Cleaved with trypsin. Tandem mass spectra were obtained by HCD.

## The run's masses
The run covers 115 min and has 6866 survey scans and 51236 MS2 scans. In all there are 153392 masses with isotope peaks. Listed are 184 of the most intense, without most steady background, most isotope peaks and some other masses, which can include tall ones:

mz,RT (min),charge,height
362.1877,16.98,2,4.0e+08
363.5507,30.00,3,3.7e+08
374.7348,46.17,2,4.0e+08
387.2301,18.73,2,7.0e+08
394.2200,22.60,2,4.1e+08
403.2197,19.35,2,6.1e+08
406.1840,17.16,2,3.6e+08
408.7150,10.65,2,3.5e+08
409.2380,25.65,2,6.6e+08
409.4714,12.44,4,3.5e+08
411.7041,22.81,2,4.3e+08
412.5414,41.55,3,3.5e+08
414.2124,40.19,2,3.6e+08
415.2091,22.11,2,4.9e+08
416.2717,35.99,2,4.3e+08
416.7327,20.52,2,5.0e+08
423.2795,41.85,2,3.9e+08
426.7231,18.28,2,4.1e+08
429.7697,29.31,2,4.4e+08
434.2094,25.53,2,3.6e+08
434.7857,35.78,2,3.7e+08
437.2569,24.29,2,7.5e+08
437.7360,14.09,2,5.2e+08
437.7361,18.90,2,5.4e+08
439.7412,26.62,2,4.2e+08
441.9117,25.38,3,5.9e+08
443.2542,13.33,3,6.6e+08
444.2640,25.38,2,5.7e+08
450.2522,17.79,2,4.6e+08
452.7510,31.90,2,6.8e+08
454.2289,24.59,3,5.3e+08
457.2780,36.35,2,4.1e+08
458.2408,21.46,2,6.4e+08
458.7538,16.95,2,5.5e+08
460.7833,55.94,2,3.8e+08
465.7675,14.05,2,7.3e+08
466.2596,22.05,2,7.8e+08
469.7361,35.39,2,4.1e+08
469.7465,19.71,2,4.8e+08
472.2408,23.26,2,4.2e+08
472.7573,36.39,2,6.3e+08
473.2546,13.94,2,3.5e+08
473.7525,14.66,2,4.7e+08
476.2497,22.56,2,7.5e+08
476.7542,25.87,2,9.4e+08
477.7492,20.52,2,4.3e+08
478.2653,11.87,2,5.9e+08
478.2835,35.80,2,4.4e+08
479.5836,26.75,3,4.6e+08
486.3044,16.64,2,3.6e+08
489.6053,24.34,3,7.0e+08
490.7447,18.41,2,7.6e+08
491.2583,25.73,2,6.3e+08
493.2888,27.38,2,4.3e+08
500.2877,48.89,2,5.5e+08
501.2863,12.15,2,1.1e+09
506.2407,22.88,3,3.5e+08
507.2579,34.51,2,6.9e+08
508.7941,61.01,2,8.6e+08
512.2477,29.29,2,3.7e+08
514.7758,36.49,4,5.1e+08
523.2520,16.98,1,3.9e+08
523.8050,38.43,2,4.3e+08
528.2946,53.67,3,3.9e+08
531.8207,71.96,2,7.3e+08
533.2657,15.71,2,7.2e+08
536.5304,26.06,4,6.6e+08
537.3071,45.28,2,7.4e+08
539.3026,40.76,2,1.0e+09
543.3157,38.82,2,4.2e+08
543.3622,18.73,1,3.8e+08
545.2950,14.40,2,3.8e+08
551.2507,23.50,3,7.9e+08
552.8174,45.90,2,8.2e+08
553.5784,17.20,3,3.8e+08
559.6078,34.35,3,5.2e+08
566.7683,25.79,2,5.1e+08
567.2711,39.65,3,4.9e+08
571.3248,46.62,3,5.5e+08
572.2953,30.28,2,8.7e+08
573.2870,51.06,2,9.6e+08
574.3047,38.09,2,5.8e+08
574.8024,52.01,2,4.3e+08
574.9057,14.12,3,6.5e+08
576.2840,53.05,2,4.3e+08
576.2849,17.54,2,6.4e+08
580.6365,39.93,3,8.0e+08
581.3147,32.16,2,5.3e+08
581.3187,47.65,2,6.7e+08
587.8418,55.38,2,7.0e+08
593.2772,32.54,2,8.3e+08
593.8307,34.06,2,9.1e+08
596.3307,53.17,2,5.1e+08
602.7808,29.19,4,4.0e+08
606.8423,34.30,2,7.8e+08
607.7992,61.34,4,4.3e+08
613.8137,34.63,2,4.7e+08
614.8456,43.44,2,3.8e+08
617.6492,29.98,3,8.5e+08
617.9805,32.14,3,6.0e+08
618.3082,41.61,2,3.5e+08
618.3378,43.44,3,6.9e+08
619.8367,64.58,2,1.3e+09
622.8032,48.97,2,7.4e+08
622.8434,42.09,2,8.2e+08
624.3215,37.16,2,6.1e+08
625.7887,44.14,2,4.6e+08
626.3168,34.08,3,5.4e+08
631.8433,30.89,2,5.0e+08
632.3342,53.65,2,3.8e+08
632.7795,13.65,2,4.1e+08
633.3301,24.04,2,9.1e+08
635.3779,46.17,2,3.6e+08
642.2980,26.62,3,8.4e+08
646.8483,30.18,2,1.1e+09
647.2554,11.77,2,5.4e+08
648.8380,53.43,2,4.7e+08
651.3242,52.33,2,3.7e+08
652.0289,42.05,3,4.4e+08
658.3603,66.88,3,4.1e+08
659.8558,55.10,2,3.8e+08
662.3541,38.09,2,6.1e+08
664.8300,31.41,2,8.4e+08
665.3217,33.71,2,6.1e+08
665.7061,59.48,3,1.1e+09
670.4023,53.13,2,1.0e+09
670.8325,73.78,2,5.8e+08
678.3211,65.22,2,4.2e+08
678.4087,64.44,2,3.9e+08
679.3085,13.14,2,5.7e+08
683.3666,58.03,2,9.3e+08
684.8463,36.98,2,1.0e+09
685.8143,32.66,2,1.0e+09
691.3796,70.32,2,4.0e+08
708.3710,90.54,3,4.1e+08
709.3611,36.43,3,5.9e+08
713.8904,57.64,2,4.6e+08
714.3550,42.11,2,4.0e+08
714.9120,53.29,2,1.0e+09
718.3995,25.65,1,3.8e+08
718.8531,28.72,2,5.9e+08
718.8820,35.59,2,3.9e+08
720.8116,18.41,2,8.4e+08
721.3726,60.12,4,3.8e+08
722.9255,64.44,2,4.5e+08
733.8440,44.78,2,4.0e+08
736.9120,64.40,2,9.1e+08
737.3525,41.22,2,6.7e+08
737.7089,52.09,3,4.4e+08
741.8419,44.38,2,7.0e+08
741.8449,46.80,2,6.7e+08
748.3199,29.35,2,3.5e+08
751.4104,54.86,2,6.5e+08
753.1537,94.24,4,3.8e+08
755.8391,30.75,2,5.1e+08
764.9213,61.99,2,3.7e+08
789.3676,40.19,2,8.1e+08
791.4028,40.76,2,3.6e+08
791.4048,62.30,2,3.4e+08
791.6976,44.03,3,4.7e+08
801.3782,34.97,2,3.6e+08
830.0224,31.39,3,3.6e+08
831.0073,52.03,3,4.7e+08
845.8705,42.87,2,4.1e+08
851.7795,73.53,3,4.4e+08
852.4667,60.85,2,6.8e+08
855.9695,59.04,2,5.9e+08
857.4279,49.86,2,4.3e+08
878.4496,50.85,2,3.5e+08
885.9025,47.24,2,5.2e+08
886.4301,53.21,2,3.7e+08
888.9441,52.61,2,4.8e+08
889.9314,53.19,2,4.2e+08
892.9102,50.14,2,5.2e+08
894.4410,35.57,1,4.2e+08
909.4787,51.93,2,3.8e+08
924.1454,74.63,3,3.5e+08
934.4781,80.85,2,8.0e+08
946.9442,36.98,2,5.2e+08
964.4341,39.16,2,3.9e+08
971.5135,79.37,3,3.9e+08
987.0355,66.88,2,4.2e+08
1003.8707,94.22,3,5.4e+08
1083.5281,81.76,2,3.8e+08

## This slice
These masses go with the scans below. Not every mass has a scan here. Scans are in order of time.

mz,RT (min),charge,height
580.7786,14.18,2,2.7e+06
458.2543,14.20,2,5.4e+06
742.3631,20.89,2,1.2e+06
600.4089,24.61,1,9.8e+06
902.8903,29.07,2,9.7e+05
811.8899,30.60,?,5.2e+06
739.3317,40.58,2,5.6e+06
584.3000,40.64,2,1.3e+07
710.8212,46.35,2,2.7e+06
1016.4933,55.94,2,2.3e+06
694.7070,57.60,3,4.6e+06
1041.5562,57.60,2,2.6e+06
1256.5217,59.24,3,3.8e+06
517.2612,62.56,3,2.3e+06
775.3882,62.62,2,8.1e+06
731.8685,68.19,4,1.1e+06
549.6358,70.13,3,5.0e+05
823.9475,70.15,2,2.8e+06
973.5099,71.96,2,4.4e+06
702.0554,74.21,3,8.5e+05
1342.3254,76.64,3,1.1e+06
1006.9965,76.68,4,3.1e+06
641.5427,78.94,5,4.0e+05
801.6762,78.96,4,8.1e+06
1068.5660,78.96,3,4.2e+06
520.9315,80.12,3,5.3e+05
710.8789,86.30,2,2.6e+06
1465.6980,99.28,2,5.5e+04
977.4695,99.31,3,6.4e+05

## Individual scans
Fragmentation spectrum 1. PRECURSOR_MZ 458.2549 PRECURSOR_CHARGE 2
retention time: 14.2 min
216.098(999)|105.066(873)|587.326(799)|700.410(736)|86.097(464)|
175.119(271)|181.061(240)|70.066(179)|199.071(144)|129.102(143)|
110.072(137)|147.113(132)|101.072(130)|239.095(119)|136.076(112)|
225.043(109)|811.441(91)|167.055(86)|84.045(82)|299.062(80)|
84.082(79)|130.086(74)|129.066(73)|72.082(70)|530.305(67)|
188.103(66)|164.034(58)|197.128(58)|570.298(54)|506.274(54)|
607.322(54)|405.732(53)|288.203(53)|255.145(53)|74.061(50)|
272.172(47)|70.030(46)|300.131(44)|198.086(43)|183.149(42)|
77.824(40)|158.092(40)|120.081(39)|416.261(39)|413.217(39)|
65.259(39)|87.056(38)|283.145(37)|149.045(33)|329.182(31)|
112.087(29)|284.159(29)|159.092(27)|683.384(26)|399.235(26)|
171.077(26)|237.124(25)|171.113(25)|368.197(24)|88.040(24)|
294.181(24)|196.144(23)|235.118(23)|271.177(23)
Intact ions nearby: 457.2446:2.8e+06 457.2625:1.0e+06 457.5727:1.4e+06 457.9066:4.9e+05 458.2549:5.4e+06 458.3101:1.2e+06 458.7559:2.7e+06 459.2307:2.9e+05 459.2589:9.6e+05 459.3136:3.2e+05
Matched peaks:
imm. Q-17: 84.045
imm. L/I: 86.097
imm. N: 87.056
imm. Q: 101.072
imm. R-17: 112.087
y1-17: 158.092
int IG: 171.113
y1: 175.119
a2: 188.103
b2-18: 198.086
b2-17: 199.071
b2: 216.098
y2-17: 271.177
y2: 288.203
int GNQ: 300.131
b3: 329.182
b4-18: 368.197
y3-17: 399.235
int QIGN: 413.217
y3: 416.261
y4: 530.305
y5-17: 570.298
y5: 587.326
y6-17: 683.384
y6: 700.410
y7-17: 811.441
Best candidate: SQIGNQLR (very high)

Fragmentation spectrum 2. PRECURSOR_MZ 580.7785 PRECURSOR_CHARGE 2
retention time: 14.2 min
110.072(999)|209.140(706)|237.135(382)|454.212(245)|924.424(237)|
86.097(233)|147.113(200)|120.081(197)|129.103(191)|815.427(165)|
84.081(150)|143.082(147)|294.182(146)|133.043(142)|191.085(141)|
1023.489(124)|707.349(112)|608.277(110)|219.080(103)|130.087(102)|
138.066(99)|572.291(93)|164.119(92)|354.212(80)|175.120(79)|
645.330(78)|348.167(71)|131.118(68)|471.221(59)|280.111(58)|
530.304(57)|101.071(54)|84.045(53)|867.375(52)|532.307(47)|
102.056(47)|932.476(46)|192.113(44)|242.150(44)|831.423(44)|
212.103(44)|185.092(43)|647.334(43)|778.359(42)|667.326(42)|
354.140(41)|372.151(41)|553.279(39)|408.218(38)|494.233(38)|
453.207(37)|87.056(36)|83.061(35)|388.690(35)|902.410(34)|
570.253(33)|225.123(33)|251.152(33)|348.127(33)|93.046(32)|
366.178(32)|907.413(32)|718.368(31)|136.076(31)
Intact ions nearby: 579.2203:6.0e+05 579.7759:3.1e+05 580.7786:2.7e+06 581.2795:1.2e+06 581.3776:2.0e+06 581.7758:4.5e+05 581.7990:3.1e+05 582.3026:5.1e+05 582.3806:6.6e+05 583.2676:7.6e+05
Matched peaks:
imm. E-18: 84.045
imm. K-17: 84.081
imm. N: 87.056
imm. Q: 101.071
imm. E: 102.056
imm. H: 110.072
imm. F: 120.081
y1-18: 129.103
y1-17: 130.087
imm. C(cam): 133.043
y1: 147.113
a2: 209.140
b2: 237.135
y2: 294.182
b3-18: 348.167
int EQN-18: 354.140
b3: 366.178
int EQN: 372.151
y3: 454.212
int VEQN: 471.221
b4: 494.233
y4: 553.279
b5: 608.277
y5: 667.326
b6: 707.349
y6-17: 778.359
b7: 867.375
y7: 924.424
y8: 1023.489
Best candidate: HVEQNVC[Carbamidomethyl]FK (very high)

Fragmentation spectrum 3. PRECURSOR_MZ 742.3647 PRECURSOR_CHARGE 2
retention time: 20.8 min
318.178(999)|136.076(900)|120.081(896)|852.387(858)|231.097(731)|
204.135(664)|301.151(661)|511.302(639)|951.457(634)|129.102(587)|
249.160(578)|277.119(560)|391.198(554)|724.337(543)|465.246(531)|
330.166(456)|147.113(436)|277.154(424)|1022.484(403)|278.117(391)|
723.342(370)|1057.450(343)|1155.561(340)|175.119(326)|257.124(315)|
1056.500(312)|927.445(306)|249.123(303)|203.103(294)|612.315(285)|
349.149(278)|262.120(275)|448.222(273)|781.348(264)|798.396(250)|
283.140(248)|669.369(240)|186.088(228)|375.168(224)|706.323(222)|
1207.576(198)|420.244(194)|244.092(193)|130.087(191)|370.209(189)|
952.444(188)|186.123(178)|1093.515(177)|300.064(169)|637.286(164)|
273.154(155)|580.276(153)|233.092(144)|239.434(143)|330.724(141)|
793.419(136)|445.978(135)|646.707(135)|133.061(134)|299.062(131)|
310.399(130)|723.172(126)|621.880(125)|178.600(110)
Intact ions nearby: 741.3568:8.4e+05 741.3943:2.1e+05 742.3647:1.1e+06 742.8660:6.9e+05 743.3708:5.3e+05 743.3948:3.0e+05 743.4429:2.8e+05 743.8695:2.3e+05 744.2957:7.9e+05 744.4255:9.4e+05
Matched peaks:
y1-18: 129.102
y1-17: 130.087
imm. Y: 136.076
y1: 147.113
a2: 249.160
int NAA: 257.124
b2: 277.154
int YNA: 349.149
b3: 391.198
y4: 420.244
y5: 580.276
y7: 781.348
y8: 852.387
y9: 951.457
y10: 1022.484
y12: 1207.576
Best candidate: IYNAAVASNC[Carbamidomethyl]SVSK (very high)
Another precursor seems to contribute: TEVVEEESAPPAAR (2+, m/z 742.86): y1 175.119, b2 231.097, b3 330.166, y7 669.369, y10 1056.500, y11 1155.561

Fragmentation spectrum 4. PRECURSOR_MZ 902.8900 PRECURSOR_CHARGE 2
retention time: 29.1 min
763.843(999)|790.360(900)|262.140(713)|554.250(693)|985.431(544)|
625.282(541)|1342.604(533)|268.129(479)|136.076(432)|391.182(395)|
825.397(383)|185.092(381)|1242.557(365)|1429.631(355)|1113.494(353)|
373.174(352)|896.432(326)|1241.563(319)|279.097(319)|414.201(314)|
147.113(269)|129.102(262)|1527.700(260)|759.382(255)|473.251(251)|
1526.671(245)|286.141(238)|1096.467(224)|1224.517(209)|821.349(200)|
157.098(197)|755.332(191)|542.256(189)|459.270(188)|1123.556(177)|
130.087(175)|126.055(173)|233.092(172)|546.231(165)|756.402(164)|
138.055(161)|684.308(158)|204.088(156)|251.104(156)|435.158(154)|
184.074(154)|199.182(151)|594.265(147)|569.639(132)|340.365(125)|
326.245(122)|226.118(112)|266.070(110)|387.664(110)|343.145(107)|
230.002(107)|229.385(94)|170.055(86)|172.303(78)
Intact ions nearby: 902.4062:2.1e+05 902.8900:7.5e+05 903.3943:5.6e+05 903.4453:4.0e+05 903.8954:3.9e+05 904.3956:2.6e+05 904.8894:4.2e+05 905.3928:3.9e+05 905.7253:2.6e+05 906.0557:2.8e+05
Matched peaks:
y1-18: 129.102
y1-17: 130.087
imm. Y: 136.076
y1: 147.113
int PS-28: 157.098
int PS: 185.092
a2: 251.104
y2: 262.140
int PST-18: 268.129
b2: 279.097
int PST: 286.141
y3-18: 373.174
y3: 391.182
int PSTQ: 414.201
int PSTQQ: 542.256
y4: 554.250
y5: 625.282
y13-17^2: 755.332
y13^2: 763.843
y14^2: 821.349
y7: 825.397
y8: 985.431
y9-17: 1096.467
y9: 1113.494
y10-17: 1224.517
y10: 1241.563
y10+i: 1242.557
y11: 1342.604
y12: 1429.631
y13: 1526.671
Best candidate: YDPSTQQC[Carbamidomethyl]SLAYEDK (very high)

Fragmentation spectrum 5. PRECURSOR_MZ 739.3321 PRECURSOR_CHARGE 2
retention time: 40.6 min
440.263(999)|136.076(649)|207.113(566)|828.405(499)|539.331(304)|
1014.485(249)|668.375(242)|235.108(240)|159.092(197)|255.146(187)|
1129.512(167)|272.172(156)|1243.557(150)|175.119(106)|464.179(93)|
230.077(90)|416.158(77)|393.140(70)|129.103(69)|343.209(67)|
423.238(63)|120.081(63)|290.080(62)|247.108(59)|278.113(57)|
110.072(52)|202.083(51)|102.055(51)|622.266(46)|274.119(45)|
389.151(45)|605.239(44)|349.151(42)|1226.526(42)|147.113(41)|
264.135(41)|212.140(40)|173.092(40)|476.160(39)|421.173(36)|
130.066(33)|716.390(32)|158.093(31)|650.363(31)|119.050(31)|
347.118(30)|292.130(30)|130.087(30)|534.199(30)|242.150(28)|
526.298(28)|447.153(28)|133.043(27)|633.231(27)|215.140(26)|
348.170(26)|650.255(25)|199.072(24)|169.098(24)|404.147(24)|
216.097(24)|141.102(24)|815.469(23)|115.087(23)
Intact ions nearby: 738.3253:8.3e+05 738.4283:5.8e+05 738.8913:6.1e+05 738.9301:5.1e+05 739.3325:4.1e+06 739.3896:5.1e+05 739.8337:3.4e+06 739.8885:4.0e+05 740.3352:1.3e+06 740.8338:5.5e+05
Matched peaks:
imm. E: 102.055
imm. C(cam): 133.043
imm. Y: 136.076
int PA-28: 141.102
y1-17: 158.093
imm. W: 159.092
int PA: 169.098
y1: 175.119
int ND-28: 202.083
a2: 207.113
int ND: 230.077
b2: 235.108
y2-17: 255.146
y2: 272.172
int YN: 278.113
int C[Carbamidomethyl]E: 290.080
y3: 343.209
int WC[Carbamidomethyl]: 347.118
b3: 349.151
int C[Carbamidomethyl]EV: 389.151
int YND: 393.140
int NDW: 416.158
y4-17: 423.238
y4: 440.263
b4-17: 447.153
b4: 464.179
int WC[Carbamidomethyl]E: 476.160
y5: 539.331
a5: 622.266
b5-17: 633.231
b5: 650.255
y6-18: 650.363
y6: 668.375
y7: 828.405
y8: 1014.485
y9: 1129.512
y10-17: 1226.526
y10: 1243.557
Best candidate: AYNDWC[Carbamidomethyl]EVPAPR (very high)

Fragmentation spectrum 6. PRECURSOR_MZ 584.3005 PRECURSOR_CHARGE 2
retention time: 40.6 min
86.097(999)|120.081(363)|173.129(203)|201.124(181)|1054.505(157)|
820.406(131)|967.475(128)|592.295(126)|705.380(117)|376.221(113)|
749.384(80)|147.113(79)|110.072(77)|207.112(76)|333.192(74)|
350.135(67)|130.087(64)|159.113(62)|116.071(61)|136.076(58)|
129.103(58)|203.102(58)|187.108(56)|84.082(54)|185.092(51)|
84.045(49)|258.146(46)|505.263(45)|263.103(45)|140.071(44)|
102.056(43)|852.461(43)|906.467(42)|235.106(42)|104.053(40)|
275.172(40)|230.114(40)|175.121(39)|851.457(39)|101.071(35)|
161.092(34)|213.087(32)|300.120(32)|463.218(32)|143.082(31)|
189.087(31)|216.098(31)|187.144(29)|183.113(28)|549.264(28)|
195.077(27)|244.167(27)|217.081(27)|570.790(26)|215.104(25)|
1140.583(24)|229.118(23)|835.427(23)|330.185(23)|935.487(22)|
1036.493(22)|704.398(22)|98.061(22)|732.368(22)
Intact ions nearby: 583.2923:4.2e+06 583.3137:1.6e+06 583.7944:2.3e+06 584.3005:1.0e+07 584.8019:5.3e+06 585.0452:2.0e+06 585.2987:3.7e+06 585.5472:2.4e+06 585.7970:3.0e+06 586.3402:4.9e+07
Matched peaks:
imm. E-18: 84.045
imm. K-17: 84.082
imm. L/I: 86.097
imm. Q: 101.071
imm. E: 102.056
imm. F: 120.081
y1-18: 129.103
y1-17: 130.087
y1: 147.113
a2: 173.129
b2-18: 183.113
int SE-28: 189.087
b2: 201.124
int SF-28: 207.112
int SE: 217.081
int DL: 229.118
int TQ: 230.114
int SF: 235.106
y2-17: 258.146
int FD: 263.103
y2: 275.172
b3-18: 330.185
int SFD: 350.135
y3: 376.221
b4: 463.218
y4: 505.263
y5: 592.295
y6: 705.380
y7: 820.406
y8: 967.475
y9-18: 1036.493
y9: 1054.505
Best candidate: ISFDLSETQK (very high)

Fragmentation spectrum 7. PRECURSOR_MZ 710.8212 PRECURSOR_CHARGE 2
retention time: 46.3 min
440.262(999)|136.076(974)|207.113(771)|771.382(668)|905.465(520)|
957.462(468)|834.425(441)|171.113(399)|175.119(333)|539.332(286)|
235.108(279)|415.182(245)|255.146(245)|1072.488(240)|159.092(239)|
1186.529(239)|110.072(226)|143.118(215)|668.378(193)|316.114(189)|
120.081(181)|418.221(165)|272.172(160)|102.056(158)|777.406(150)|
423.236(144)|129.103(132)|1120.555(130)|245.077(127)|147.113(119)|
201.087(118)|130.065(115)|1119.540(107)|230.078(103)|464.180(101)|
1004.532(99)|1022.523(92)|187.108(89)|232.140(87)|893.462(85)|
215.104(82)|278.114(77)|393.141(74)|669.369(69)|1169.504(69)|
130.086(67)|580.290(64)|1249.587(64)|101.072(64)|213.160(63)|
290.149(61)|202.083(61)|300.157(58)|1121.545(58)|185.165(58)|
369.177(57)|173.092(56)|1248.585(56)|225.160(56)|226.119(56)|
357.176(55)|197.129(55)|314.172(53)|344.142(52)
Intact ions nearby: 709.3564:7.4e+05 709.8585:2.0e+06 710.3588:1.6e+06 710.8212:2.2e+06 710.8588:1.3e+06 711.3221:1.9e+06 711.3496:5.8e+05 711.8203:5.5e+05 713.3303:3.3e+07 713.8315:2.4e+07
Against scan 5, the neutral mass is about 57.02 Da lighter. The peaks in common include that scan's b2, b4, y1, y2, y4, y5 and y6. Shifted by that mass: scan 5's y7 to 771.382, y8 to 957.462, y9 to 1072.488, y10 to 1186.529.
Matched peaks:
imm. E: 102.056
imm. Y: 136.076
imm. W: 159.092
y1: 175.119
int VP: 197.129
int ND-28: 202.083
a2: 207.113
int ND: 230.078
b2: 235.108
y2-17: 255.146
y2: 272.172
int YN: 278.114
int YND: 393.141
y4-17: 423.236
y4: 440.262
b4: 464.180
y5: 539.332
y6: 668.378
y7: 771.382
y8: 957.462
y9: 1072.488
y10-17: 1169.504
y10: 1186.529
Best candidate: AYNDWCEVPAPR (very high)

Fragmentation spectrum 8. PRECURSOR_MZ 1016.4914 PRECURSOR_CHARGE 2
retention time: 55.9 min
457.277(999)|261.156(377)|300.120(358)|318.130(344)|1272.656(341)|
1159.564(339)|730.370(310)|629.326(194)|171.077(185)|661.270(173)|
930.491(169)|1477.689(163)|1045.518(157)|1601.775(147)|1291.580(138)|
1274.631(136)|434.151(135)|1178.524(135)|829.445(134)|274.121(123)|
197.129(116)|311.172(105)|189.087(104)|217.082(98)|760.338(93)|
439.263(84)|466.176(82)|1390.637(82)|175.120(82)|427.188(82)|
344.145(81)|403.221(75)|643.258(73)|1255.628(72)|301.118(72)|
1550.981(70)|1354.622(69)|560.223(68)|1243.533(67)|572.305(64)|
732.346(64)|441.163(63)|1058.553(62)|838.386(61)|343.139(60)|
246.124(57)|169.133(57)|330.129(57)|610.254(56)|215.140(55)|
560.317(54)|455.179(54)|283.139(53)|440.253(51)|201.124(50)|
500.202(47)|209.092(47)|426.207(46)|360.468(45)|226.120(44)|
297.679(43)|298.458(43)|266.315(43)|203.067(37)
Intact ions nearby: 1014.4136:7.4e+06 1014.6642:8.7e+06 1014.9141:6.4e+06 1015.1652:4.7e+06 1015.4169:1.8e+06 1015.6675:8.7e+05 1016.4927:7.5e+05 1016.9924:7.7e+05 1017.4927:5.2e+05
Matched peaks:
int PV-28: 169.133
b2-18: 171.077
b2: 189.087
int PV: 197.129
int TV: 201.124
int SE: 217.082
y2: 261.156
b3-18: 300.120
int PVN: 311.172
b3: 318.130
int DDV: 330.129
int IDD: 344.145
y4-17: 440.253
y4: 457.277
y5: 572.305
y6: 629.326
b6-18: 643.258
b6: 661.270
y7: 730.370
a7: 732.346
b7: 760.338
y8: 829.445
y9: 930.491
y10: 1045.518
y11: 1159.564
y12-17: 1255.628
y12: 1272.656
y15: 1601.775
Best candidate: TSEIDDVLNDTVTGDPVNK (very high)

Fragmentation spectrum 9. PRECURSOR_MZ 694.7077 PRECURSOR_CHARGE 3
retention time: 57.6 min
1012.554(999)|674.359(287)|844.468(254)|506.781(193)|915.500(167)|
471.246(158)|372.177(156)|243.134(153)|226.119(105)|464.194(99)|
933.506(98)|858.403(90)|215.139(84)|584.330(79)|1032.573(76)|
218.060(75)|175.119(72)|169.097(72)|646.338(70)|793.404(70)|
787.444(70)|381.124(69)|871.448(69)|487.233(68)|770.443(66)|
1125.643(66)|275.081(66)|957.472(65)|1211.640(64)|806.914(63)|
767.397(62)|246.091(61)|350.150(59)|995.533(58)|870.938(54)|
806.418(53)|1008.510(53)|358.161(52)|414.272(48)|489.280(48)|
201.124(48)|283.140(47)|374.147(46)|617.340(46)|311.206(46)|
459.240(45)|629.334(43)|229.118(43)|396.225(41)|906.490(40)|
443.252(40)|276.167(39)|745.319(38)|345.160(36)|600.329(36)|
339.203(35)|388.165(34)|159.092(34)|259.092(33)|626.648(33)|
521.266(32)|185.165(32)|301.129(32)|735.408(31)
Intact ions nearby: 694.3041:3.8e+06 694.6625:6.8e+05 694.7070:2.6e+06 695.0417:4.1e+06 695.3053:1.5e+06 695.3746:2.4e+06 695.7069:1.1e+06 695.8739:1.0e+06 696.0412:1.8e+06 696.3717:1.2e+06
Matched peaks:
int PA: 169.097
y1: 175.119
int VT: 201.124
a2: 215.139
int GC[Carbamidomethyl]: 218.060
int PAG: 226.119
int EV: 229.118
b2: 243.134
int EE: 259.092
int GGC[Carbamidomethyl]: 275.081
y2: 276.167
int LPAG: 339.203
int EEV: 358.161
b3: 372.177
int GGC[Carbamidomethyl]V: 374.147
int IGGC[Carbamidomethyl]: 388.165
int PAGLG: 396.225
a4: 443.252
b4: 471.246
y4: 489.280
y10^2: 506.781
b5: 584.330
y5: 617.340
y6: 674.359
y7: 787.444
y8: 844.468
b8: 858.403
y9: 915.500
b9: 957.472
y10-17: 995.533
y10: 1012.554
y11: 1125.643
Best candidate: IEEVIGGC[Carbamidomethyl]VLPAGLGQNVTR (very high)

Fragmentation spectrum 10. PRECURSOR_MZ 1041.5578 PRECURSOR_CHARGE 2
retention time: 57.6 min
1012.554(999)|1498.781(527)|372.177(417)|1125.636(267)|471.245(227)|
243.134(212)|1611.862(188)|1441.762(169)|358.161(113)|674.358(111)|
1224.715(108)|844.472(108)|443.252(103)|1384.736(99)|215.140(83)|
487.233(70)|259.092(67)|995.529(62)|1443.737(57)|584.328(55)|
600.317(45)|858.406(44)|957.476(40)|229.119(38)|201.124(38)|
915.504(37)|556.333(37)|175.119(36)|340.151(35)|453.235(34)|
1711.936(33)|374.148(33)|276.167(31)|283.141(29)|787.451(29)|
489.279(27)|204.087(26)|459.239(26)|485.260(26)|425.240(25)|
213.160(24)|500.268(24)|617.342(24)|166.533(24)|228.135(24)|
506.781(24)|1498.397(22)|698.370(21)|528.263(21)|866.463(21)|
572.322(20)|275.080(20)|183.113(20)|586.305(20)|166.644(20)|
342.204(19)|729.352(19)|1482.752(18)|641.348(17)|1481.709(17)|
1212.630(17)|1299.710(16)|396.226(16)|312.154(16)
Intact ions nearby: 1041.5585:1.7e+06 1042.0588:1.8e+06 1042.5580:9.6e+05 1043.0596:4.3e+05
Same neutral mass as scan 9, at another charge and at about the same time. Shared peaks include scan 9's y5, y6, y7, y8, y9, y10, y10^2 and y11.
Matched peaks:
y1: 175.119
int VT-18: 183.113
int VT: 201.124
int VI: 213.160
a2: 215.140
int IGG: 228.135
int EV: 229.119
b2: 243.134
int EE: 259.092
int GGC[Carbamidomethyl]: 275.080
y2: 276.167
int EEV-18: 340.151
int EVI: 342.204
int EEV: 358.161
b3: 372.177
int GGC[Carbamidomethyl]V: 374.148
int PAGLG: 396.226
a4: 443.252
b4-18: 453.235
b4: 471.245
y4: 489.279
y10^2: 506.781
a5: 556.333
b5: 584.328
y5-17: 600.317
y5: 617.342
b6: 641.348
y6: 674.358
b7: 698.370
y7: 787.451
y8: 844.472
b8: 858.406
y9: 915.504
b9: 957.476
y10-17: 995.529
y10: 1012.554
y11: 1125.636
y12: 1224.715
y13: 1384.736
y14: 1441.762
y15: 1498.781
y16: 1611.862
Best candidate: IEEVIGGC[Carbamidomethyl]VLPAGLGQNVTR (very high)

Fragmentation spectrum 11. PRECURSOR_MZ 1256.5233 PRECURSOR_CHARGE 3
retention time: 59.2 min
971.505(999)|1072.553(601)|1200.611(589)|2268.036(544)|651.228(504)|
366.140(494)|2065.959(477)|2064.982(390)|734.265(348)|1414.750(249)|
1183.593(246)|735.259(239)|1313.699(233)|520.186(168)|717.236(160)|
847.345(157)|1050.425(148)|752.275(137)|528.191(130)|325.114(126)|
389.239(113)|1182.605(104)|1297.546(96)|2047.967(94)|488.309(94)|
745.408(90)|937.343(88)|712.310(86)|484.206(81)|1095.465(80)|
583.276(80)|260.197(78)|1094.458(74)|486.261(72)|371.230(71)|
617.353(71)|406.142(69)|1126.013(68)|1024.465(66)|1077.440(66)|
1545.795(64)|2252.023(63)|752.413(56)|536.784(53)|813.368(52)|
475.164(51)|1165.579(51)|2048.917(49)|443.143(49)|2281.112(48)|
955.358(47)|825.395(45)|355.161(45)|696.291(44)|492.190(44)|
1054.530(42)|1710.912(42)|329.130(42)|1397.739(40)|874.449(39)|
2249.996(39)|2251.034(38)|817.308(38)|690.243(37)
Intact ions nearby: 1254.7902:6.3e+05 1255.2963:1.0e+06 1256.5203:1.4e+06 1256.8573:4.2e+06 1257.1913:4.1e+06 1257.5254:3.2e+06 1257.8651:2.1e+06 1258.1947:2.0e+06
Matched peaks: -
Best candidate: not identified

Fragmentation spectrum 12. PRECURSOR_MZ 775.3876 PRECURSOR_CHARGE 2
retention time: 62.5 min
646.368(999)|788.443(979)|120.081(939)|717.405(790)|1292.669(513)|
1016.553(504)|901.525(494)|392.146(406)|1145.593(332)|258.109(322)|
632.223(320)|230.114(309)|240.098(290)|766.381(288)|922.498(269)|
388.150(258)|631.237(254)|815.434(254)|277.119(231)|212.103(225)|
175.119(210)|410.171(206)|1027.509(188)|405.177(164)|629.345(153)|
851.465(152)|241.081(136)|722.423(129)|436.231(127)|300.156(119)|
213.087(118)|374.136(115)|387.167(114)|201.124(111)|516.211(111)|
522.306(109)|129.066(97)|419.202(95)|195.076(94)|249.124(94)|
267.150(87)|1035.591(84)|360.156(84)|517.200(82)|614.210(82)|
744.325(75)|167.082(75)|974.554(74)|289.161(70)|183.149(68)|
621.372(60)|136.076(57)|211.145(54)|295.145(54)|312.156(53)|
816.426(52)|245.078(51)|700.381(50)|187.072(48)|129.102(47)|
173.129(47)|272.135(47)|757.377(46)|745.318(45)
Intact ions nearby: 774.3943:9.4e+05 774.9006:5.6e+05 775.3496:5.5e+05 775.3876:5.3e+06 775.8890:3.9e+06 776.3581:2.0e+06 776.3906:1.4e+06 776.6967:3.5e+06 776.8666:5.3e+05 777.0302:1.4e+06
Matched peaks:
imm. F: 120.081
y1: 175.119
int PI-28: 183.149
int PI: 211.145
a2: 230.114
b2-18: 240.098
b2-17: 241.081
int ED: 245.078
int EF-28: 249.124
b2: 258.109
y2-17: 272.135
int EF: 277.119
y2: 289.161
int DLA: 300.156
int FED-18: 374.136
b3-18: 387.167
b3-17: 388.150
int FED: 392.146
b3: 405.177
y3-17: 419.202
y3: 436.231
b4-18: 516.211
y5-17: 629.345
b5-18: 631.237
b5-17: 632.223
y5: 646.368
y6-17: 700.381
y6: 717.405
b6-18: 744.325
parent-18^2: 766.381
y7: 788.443
y8: 901.525
y9: 1016.553
y10: 1145.593
y11: 1292.669
Best candidate: QEFEDLAAPIFNR (very high)

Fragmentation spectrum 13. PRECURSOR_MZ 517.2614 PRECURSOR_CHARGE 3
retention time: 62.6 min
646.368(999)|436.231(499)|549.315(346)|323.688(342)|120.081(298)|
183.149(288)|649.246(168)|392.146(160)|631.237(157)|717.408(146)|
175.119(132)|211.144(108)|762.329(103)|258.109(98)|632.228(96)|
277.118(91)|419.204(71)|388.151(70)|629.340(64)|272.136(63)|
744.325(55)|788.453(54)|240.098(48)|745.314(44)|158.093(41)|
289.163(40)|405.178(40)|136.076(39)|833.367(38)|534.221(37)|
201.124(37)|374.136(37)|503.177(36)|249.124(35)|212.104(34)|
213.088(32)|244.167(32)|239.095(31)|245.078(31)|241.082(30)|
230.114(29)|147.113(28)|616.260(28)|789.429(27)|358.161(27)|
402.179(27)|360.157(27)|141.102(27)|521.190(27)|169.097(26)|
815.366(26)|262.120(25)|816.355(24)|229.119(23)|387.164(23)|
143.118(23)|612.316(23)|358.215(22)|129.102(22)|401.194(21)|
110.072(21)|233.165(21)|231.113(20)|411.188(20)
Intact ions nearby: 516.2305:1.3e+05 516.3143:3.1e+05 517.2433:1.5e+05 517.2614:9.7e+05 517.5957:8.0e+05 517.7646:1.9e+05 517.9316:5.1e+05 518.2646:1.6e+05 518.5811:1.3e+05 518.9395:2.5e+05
Same neutral mass as scan 12, at another charge and at about the same time. The peaks in common include that scan's b2, b3, y1, y2, y3, y5 and y6.
Matched peaks:
imm. F: 120.081
int AP-28: 141.102
y1-17: 158.093
int AP: 169.097
y1: 175.119
int PI-28: 183.149
int DL-28: 201.124
int PI: 211.144
int DL: 229.119
a2: 230.114
b2-18: 240.098
b2-17: 241.082
int ED: 245.078
int EF-28: 249.124
b2: 258.109
int FN: 262.120
y2-17: 272.136
int EF: 277.118
y2: 289.163
y5^2: 323.688
int EDL: 358.161
int PIF: 358.215
int FED-18: 374.136
b3-18: 387.164
b3-17: 388.151
int FED: 392.146
b3: 405.178
y3-17: 419.204
y3: 436.231
int EFED: 521.190
b4: 534.221
y4: 549.315
y5-17: 629.340
b5-18: 631.237
y5: 646.368
b5: 649.246
y6: 717.408
b6-18: 744.325
b6: 762.329
b7-18: 815.366
b7: 833.367
Best candidate: QEFEDLAAPIFNR (very high)

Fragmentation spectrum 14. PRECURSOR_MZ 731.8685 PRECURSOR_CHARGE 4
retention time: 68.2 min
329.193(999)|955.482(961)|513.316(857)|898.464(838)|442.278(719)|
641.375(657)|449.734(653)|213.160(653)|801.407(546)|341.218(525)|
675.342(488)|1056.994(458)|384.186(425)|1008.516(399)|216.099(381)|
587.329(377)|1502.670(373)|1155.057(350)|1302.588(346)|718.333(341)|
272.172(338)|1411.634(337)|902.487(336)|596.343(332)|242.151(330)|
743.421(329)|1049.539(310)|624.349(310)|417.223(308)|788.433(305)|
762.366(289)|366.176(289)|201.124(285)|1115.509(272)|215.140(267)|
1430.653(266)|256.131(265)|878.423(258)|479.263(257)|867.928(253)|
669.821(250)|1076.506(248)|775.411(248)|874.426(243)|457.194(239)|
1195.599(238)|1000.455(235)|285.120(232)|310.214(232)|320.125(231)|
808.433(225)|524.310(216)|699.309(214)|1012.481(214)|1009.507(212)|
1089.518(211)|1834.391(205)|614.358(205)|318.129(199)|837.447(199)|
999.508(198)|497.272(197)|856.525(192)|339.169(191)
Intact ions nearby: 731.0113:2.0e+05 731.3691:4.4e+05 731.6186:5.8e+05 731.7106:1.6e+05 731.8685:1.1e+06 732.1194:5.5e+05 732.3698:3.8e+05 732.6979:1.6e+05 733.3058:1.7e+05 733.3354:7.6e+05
Matched peaks:
b2: 213.160
int QS: 216.099
int IQ: 242.151
y2: 272.172
int PVI: 310.214
y3: 329.193
b3: 341.218
y4: 442.278
y8^2: 449.734
b5-18: 497.272
y5: 513.316
int PVIVD: 524.310
b6-18: 596.343
b6: 614.358
y6-17: 624.349
y6: 641.375
y7: 801.407
y8: 898.464
y9: 955.482
y17^2: 1000.455
y18^2: 1056.994
y10: 1115.509
y20^2: 1155.057
y21-18^2: 1195.599
y12: 1430.653
Best candidate: VIQSSVPVIVDFHAEWC[Carbamidomethyl]GPC[Carbamidomethyl]QALGPR via the M+2 peak (very high)

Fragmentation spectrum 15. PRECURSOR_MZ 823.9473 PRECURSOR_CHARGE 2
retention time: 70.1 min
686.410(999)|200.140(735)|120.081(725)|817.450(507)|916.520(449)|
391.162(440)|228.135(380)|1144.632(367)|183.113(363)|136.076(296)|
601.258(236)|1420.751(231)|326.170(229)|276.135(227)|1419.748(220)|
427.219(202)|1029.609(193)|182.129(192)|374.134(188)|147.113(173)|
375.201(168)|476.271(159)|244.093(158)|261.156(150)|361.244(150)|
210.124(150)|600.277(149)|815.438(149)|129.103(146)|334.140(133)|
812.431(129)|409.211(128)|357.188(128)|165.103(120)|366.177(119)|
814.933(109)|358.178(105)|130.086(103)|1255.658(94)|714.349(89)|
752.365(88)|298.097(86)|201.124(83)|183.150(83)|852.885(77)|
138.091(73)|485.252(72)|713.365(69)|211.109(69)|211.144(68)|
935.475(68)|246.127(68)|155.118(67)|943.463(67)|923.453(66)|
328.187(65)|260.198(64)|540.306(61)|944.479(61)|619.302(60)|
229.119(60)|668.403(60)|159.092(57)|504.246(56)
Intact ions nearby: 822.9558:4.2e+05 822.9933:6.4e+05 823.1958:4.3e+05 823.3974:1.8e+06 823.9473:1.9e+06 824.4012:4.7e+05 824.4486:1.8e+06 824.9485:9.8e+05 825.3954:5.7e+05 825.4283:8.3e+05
Matched peaks:
imm. F: 120.081
y1-18: 129.103
y1-17: 130.086
y1: 147.113
int PL-28: 183.150
a2: 200.140
int DI-28: 201.124
b2-18: 210.124
b2-17: 211.109
int PL: 211.144
b2: 228.135
int DI: 229.119
int QD: 244.093
y2: 260.198
int FQ: 276.135
int PLD: 326.170
int DIV: 328.187
b3-18: 357.188
b3-17: 358.178
y3: 361.244
b3: 375.201
int FQD: 391.162
int PLDT: 427.219
y4: 476.271
b4-18: 485.252
int FQDI: 504.246
int PLDTL: 540.306
b5-18: 600.277
b5-17: 601.258
y6-18: 668.403
y6: 686.410
b6-18: 713.365
b6-17: 714.349
b7-18: 812.431
parent-18^2: 814.933
parent-17^2: 815.438
y7: 817.450
y8: 916.520
b8-18: 943.463
y9: 1029.609
y10: 1144.632
y11-17: 1255.658
y12: 1419.748
y12+i: 1420.751
Best candidate: QVFQDIVMPLDTLK (very high)

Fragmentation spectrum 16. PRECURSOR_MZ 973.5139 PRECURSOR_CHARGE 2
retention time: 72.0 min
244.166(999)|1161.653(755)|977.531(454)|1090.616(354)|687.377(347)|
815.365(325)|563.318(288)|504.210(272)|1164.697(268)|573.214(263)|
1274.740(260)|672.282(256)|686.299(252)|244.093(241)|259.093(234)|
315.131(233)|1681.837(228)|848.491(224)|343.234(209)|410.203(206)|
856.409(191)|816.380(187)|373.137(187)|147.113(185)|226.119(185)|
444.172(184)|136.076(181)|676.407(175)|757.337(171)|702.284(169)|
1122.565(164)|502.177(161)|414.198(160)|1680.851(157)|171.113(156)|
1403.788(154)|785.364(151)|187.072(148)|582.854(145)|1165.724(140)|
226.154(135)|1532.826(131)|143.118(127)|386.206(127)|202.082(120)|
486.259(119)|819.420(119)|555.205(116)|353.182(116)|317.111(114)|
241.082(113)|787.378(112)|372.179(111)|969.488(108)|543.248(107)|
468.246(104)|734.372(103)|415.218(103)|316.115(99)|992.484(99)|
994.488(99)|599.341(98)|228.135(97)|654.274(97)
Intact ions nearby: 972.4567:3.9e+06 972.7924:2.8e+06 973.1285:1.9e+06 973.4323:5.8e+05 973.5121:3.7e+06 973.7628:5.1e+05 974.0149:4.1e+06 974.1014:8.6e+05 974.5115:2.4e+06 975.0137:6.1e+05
Matched peaks:
imm. Y: 136.076
a2: 143.118
y1: 147.113
b2: 171.113
int GE: 187.072
y2-18: 226.154
b3: 228.135
int EE-18: 241.082
int GGE: 244.093
y2: 244.166
int EE: 259.093
int AGGE: 315.131
int GEE: 316.115
y3: 343.234
int EEI: 372.179
int GGEE: 373.137
a5: 386.206
b5: 414.198
int AIET: 415.218
b6: 543.248
y5: 563.318
b7-18: 654.274
b7: 672.282
y6: 676.407
b8: 785.364
y8: 848.491
b9: 856.409
b10: 969.488
y9: 977.531
y10: 1090.616
y11: 1161.653
y12: 1274.740
y13: 1403.788
y14: 1532.826
Best candidate: VAGGEEEIAIETAIGYVPK (very high)

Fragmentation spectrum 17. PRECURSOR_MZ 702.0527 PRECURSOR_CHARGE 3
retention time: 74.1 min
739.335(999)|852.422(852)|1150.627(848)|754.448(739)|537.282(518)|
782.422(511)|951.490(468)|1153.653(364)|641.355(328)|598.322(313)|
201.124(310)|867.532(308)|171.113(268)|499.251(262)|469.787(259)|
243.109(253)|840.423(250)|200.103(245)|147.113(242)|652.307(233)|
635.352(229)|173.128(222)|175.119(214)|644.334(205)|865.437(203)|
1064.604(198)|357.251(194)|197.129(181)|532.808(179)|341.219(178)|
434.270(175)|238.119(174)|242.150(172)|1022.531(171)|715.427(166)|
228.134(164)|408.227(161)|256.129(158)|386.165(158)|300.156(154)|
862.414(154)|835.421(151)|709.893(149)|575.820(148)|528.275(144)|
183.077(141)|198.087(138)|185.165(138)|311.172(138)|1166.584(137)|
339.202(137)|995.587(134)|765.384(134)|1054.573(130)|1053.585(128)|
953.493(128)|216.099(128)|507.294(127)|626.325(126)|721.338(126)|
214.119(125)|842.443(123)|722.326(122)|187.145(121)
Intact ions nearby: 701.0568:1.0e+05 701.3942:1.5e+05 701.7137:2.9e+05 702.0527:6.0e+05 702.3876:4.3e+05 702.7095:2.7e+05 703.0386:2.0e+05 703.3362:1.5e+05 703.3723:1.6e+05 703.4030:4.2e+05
Matched peaks:
int AV: 171.113
int IS-28: 173.128
y1: 175.119
int AGS-18: 198.087
int IS: 201.124
int AGS: 216.099
int LAG: 242.150
b4-17^2: 256.129
b7^2: 434.270
b8^2: 469.787
b4: 528.275
b10-18^2: 532.808
y5: 537.282
b5: 641.355
y6: 652.307
y7-18: 721.338
y7: 739.335
b6: 754.448
y8: 852.422
b7: 867.532
y9: 951.490
b9: 995.587
y10: 1022.531
b10-18: 1064.604
b11: 1153.653
y12: 1166.584
Best candidate: RIEELILAGSAVISDGTFGR (very high)

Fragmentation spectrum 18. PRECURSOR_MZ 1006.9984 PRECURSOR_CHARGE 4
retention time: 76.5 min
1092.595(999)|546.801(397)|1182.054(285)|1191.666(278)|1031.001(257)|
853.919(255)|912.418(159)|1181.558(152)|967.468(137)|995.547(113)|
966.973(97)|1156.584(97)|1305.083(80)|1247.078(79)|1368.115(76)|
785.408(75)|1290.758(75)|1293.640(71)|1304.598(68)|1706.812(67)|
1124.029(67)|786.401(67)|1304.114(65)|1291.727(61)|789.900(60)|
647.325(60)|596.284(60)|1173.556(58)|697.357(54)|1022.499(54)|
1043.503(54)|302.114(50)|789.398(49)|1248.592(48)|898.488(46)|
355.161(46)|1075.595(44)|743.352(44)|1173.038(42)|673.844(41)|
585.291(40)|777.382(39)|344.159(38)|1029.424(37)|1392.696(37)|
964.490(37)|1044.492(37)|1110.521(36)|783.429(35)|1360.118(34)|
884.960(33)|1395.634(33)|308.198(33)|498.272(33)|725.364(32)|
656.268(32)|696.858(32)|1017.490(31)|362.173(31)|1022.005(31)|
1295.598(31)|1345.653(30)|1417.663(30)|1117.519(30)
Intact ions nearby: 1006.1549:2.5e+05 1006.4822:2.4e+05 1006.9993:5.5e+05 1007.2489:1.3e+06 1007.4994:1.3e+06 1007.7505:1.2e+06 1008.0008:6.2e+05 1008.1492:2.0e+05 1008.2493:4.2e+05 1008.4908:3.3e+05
Matched peaks:
int WD: 302.114
int PPI: 308.198
b3-18: 344.159
int QEP: 355.161
b3: 362.173
y9^2: 498.272
y10^2: 546.801
y5: 585.291
b5: 596.284
b12^2: 647.325
int PEQWD: 656.268
b13^2: 696.858
b14^2: 725.364
b6: 743.352
y7: 785.408
b15^2: 789.398
b15^2+i: 789.900
b16^2: 853.919
y8: 898.488
b24^3: 912.418
b18^2: 966.973
b18^2+i: 967.468
y9: 995.547
b19-18^2: 1022.005
b19-17^2: 1022.499
b19^2: 1031.001
b10: 1043.503
y10: 1092.595
b20^2: 1124.029
b11: 1156.584
b21-17^2: 1173.038
b21^2: 1181.558
b21^2+i: 1182.054
y11: 1191.666
b22^2: 1247.078
b12: 1293.640
b23-17^2: 1295.598
b23^2: 1304.114
b24^2: 1368.115
b13: 1392.696
b25^2: 1417.663
b16: 1706.812
Best candidate: [Acetyl]-ATFPHFGTAAIHVGQEPEQWDMNQVVPPISLSSTYK (very high)

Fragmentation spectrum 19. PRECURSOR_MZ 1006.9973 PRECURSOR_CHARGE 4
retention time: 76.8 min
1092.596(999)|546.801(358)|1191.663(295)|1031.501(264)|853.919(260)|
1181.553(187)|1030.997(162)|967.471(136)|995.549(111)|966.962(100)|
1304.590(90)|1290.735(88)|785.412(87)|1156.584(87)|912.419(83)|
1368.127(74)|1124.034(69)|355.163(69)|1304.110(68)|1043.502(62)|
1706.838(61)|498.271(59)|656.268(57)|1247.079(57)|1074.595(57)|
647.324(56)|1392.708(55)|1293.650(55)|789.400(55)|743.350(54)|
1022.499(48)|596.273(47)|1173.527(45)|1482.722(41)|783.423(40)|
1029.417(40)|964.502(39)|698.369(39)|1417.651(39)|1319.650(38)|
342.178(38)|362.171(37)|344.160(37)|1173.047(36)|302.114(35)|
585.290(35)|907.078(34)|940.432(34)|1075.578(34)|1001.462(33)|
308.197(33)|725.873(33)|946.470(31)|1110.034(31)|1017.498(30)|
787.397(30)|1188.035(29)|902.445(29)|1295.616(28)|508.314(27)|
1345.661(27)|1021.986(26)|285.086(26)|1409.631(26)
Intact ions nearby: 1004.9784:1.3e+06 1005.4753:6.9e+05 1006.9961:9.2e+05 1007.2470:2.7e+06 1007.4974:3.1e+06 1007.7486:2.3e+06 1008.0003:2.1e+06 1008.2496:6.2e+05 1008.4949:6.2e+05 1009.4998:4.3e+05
The same precursor as scan 18 and at about the same time. Recurring here: that scan's b25^2, y5, y7, y9, y9^2, y10, y10^2 and y11.
Matched peaks:
int WD: 302.114
int PPI: 308.197
int NQV: 342.178
b3-18: 344.160
int QEP: 355.163
b3: 362.171
y9^2: 498.271
int PPISL: 508.314
y10^2: 546.801
y5: 585.290
b12^2: 647.324
int PEQWD: 656.268
y6: 698.369
b6: 743.350
y7: 785.412
b15^2: 789.400
b16^2: 853.919
b17^2: 902.445
b24^3: 912.419
b18^2: 966.962
b18^2+i: 967.471
y9: 995.549
b19-18^2: 1021.986
b19-17^2: 1022.499
b19^2: 1030.997
b19^2+i: 1031.501
b10: 1043.502
y10-18: 1074.595
y10-17: 1075.578
y10: 1092.596
b20^2: 1124.034
b11: 1156.584
b21-17^2: 1173.047
b21^2: 1181.553
y11: 1191.663
b22^2: 1247.079
y12: 1290.735
b12: 1293.650
b23^2: 1304.110
b24^2: 1368.127
b13: 1392.708
b25^2: 1417.651
y26-18^2: 1482.722
b16: 1706.838
Best candidate: [Acetyl]-ATFPHFGTAAIHVGQEPEQWDMNQVVPPISLSSTYK (very high)

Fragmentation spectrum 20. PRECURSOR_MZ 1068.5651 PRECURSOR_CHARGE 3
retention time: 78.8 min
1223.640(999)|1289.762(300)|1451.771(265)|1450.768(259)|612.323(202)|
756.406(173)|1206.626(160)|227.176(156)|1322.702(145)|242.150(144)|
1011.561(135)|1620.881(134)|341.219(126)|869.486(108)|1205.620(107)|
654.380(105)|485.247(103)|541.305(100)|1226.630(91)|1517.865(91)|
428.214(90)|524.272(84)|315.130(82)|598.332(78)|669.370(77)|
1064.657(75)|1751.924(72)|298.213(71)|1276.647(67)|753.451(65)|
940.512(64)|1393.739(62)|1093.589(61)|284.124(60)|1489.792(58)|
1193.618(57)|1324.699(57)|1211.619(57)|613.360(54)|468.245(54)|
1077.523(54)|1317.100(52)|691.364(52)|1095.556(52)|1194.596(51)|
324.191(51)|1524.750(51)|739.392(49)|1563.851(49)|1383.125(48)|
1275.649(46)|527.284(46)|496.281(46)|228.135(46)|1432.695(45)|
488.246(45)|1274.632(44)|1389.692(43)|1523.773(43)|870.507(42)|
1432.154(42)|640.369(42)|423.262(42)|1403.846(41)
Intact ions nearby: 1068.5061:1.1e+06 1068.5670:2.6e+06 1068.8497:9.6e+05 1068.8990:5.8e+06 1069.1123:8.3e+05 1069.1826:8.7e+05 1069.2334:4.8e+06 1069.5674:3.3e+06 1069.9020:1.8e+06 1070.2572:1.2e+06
Matched peaks:
b2: 227.176
int NL: 228.135
int LQ: 242.150
int PDA: 284.124
b3: 298.213
int AEN: 315.130
int IGAV: 341.219
int IAEN: 428.214
int PDAAL: 468.245
y4: 485.247
b5-17: 524.272
b5: 541.305
y5: 598.332
y12^2: 612.323
b6: 654.380
y6: 669.370
b7: 753.451
y7: 756.406
y8: 869.486
y9: 940.512
y10: 1011.561
b12-18: 1193.618
b12-17: 1194.596
y12-18: 1205.620
y12-17: 1206.626
b12: 1211.619
y12: 1223.640
y26^2: 1275.649
y13: 1322.702
b13: 1324.699
y14: 1393.739
y15: 1450.768
y15+i: 1451.771
y16: 1563.851
y17: 1620.881
y18: 1751.924
Best candidate: IIAENLVDNGATLQMGIGAVPDAALSALSNHK (very high)

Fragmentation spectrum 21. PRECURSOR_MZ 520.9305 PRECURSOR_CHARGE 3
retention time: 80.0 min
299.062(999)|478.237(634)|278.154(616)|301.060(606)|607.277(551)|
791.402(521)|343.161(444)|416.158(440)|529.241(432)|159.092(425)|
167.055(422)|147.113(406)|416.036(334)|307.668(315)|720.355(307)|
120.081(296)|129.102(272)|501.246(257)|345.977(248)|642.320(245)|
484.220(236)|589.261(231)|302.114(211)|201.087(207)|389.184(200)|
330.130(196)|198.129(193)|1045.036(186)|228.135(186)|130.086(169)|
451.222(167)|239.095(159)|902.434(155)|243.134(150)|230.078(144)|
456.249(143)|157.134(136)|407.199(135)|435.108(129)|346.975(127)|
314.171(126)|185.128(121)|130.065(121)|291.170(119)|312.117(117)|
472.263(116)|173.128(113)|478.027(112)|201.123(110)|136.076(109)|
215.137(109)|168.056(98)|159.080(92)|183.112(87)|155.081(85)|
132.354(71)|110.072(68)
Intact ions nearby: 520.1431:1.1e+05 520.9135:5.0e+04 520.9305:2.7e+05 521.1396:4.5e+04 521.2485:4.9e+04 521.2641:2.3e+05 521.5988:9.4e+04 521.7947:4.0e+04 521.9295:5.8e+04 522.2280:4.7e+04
Matched peaks:
y1-18: 129.102
y1-17: 130.086
y1: 147.113
int AL-28: 157.134
imm. W: 159.092
int AL: 185.128
int EA: 201.087
int LE-28: 215.137
b2: 228.135
int ND: 230.078
int LE: 243.134
y2: 278.154
int DW: 302.114
int EAE-18: 312.117
int ALE: 314.171
int EAE: 330.130
b3: 343.161
y3-18: 389.184
y3: 407.199
int NDW: 416.158
y8-18^2: 451.222
y4: 478.237
a4: 501.246
b4: 529.241
y5-18: 589.261
y5: 607.277
b5: 642.320
y6: 720.355
y7: 791.402
y8-17: 902.434
Best candidate: INDWLQALEAEMK (very high)

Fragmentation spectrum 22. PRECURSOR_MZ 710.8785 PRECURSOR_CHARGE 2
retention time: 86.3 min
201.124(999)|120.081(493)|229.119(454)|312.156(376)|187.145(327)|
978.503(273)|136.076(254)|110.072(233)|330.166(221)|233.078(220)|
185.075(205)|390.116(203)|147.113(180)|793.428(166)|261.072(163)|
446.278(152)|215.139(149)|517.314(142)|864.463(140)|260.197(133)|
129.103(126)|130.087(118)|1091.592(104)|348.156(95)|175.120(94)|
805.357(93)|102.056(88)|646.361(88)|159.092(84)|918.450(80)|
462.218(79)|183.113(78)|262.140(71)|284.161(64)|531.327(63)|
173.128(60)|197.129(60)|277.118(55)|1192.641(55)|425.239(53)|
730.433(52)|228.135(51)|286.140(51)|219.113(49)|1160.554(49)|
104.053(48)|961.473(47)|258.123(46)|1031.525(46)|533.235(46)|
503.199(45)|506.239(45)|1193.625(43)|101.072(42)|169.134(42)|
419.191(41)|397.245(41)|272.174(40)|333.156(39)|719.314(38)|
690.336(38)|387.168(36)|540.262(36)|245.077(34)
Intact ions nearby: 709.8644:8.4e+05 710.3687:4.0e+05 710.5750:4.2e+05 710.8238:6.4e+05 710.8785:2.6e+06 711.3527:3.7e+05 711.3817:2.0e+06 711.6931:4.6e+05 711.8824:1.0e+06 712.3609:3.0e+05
Matched peaks:
imm. E: 102.056
imm. F: 120.081
y1-18: 129.103
y1-17: 130.087
y1: 147.113
imm. W: 159.092
int LT-28: 187.145
int LT-18: 197.129
a2: 201.124
int LT: 215.139
int AF: 219.113
int LN: 228.135
b2: 229.119
int AW: 258.123
y2: 260.197
int FE: 277.118
b3-18: 312.156
b3: 330.166
int NAF: 333.156
int AFE: 348.156
int EAW: 387.168
int AFEA: 419.191
b4-18: 425.239
y3: 446.278
y4: 517.314
b5-17: 540.262
y5: 646.361
y6: 793.428
y7: 864.463
y8-17: 961.473
y8: 978.503
y9: 1091.592
y10: 1192.641
Best candidate: DLTLNAFEAWLK (very high)

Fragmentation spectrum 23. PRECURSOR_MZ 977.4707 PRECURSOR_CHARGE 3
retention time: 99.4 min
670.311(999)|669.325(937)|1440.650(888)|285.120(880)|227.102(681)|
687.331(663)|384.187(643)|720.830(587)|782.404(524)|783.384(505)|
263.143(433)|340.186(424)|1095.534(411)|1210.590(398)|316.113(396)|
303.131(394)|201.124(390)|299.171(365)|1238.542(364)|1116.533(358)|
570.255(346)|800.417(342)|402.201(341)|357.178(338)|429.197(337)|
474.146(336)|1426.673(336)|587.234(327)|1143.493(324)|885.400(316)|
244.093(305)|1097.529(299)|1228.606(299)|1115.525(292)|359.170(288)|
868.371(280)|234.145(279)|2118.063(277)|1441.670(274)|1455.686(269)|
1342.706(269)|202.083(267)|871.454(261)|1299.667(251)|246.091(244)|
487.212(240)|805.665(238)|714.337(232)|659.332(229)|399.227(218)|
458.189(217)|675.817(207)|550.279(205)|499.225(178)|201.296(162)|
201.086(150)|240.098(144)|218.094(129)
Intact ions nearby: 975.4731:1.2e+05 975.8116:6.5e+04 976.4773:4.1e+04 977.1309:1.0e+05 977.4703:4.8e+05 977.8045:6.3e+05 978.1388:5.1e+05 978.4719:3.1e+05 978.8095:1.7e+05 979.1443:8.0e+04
Matched peaks:
int AE: 201.086
int TV: 201.124
b2: 202.083
int PE: 227.102
int NE: 244.093
y2: 263.143
b3-18: 285.120
int LNA: 299.171
b3: 303.131
int AED: 316.113
int LPE: 340.186
int ELN: 357.178
b4-18: 384.187
int EGVI: 399.227
b4: 402.201
int IAED: 429.197
int DDLN: 458.189
int NEDD: 474.146
b6-18: 570.255
b7-18: 669.325
b7-17: 670.311
b7: 687.331
b8-18: 782.404
b8-17: 783.384
b8: 800.417
b9: 871.454
b11: 1115.525
b11+i: 1116.533
b12-18: 1210.590
b12: 1228.606
Best candidate: SNTVEGVIAEDLPELSELNEDDLNALM (high)

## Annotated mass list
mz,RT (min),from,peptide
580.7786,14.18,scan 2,HVEQNVC[Carbamidomethyl]FK
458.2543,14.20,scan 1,SQIGNQLR
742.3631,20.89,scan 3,IYNAAVASNC[Carbamidomethyl]SVSK
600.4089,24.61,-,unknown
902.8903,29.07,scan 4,YDPSTQQC[Carbamidomethyl]SLAYEDK
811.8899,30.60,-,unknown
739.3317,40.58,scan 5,AYNDWC[Carbamidomethyl]EVPAPR
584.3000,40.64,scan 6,ISFDLSETQK
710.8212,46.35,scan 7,AYNDWCEVPAPR
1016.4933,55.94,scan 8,TSEIDDVLNDTVTGDPVNK
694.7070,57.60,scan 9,IEEVIGGC[Carbamidomethyl]VLPAGLGQNVTR
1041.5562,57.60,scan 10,IEEVIGGC[Carbamidomethyl]VLPAGLGQNVTR
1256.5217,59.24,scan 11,unknown
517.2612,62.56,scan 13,QEFEDLAAPIFNR
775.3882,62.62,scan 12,QEFEDLAAPIFNR
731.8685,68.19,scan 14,VIQSSVPVIVDFHAEWC[Carbamidomethyl]GPC[Carbamidomethyl]QALGPR via the M+2 peak
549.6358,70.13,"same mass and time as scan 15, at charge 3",QVFQDIVMPLDTLK
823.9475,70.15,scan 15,QVFQDIVMPLDTLK
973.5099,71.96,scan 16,VAGGEEEIAIETAIGYVPK
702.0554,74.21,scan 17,RIEELILAGSAVISDGTFGR
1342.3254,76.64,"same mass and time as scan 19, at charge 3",[Acetyl]-ATFPHFGTAAIHVGQEPEQWDMNQVVPPISLSSTYK
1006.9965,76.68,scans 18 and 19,[Acetyl]-ATFPHFGTAAIHVGQEPEQWDMNQVVPPISLSSTYK
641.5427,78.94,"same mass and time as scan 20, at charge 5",IIAENLVDNGATLQMGIGAVPDAALSALSNHK
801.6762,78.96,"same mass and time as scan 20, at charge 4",IIAENLVDNGATLQMGIGAVPDAALSALSNHK
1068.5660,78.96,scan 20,IIAENLVDNGATLQMGIGAVPDAALSALSNHK
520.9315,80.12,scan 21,INDWLQALEAEMK
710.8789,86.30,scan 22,DLTLNAFEAWLK
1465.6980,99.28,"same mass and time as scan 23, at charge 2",SNTVEGVIAEDLPELSELNEDDLNALM
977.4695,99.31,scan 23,SNTVEGVIAEDLPELSELNEDDLNALM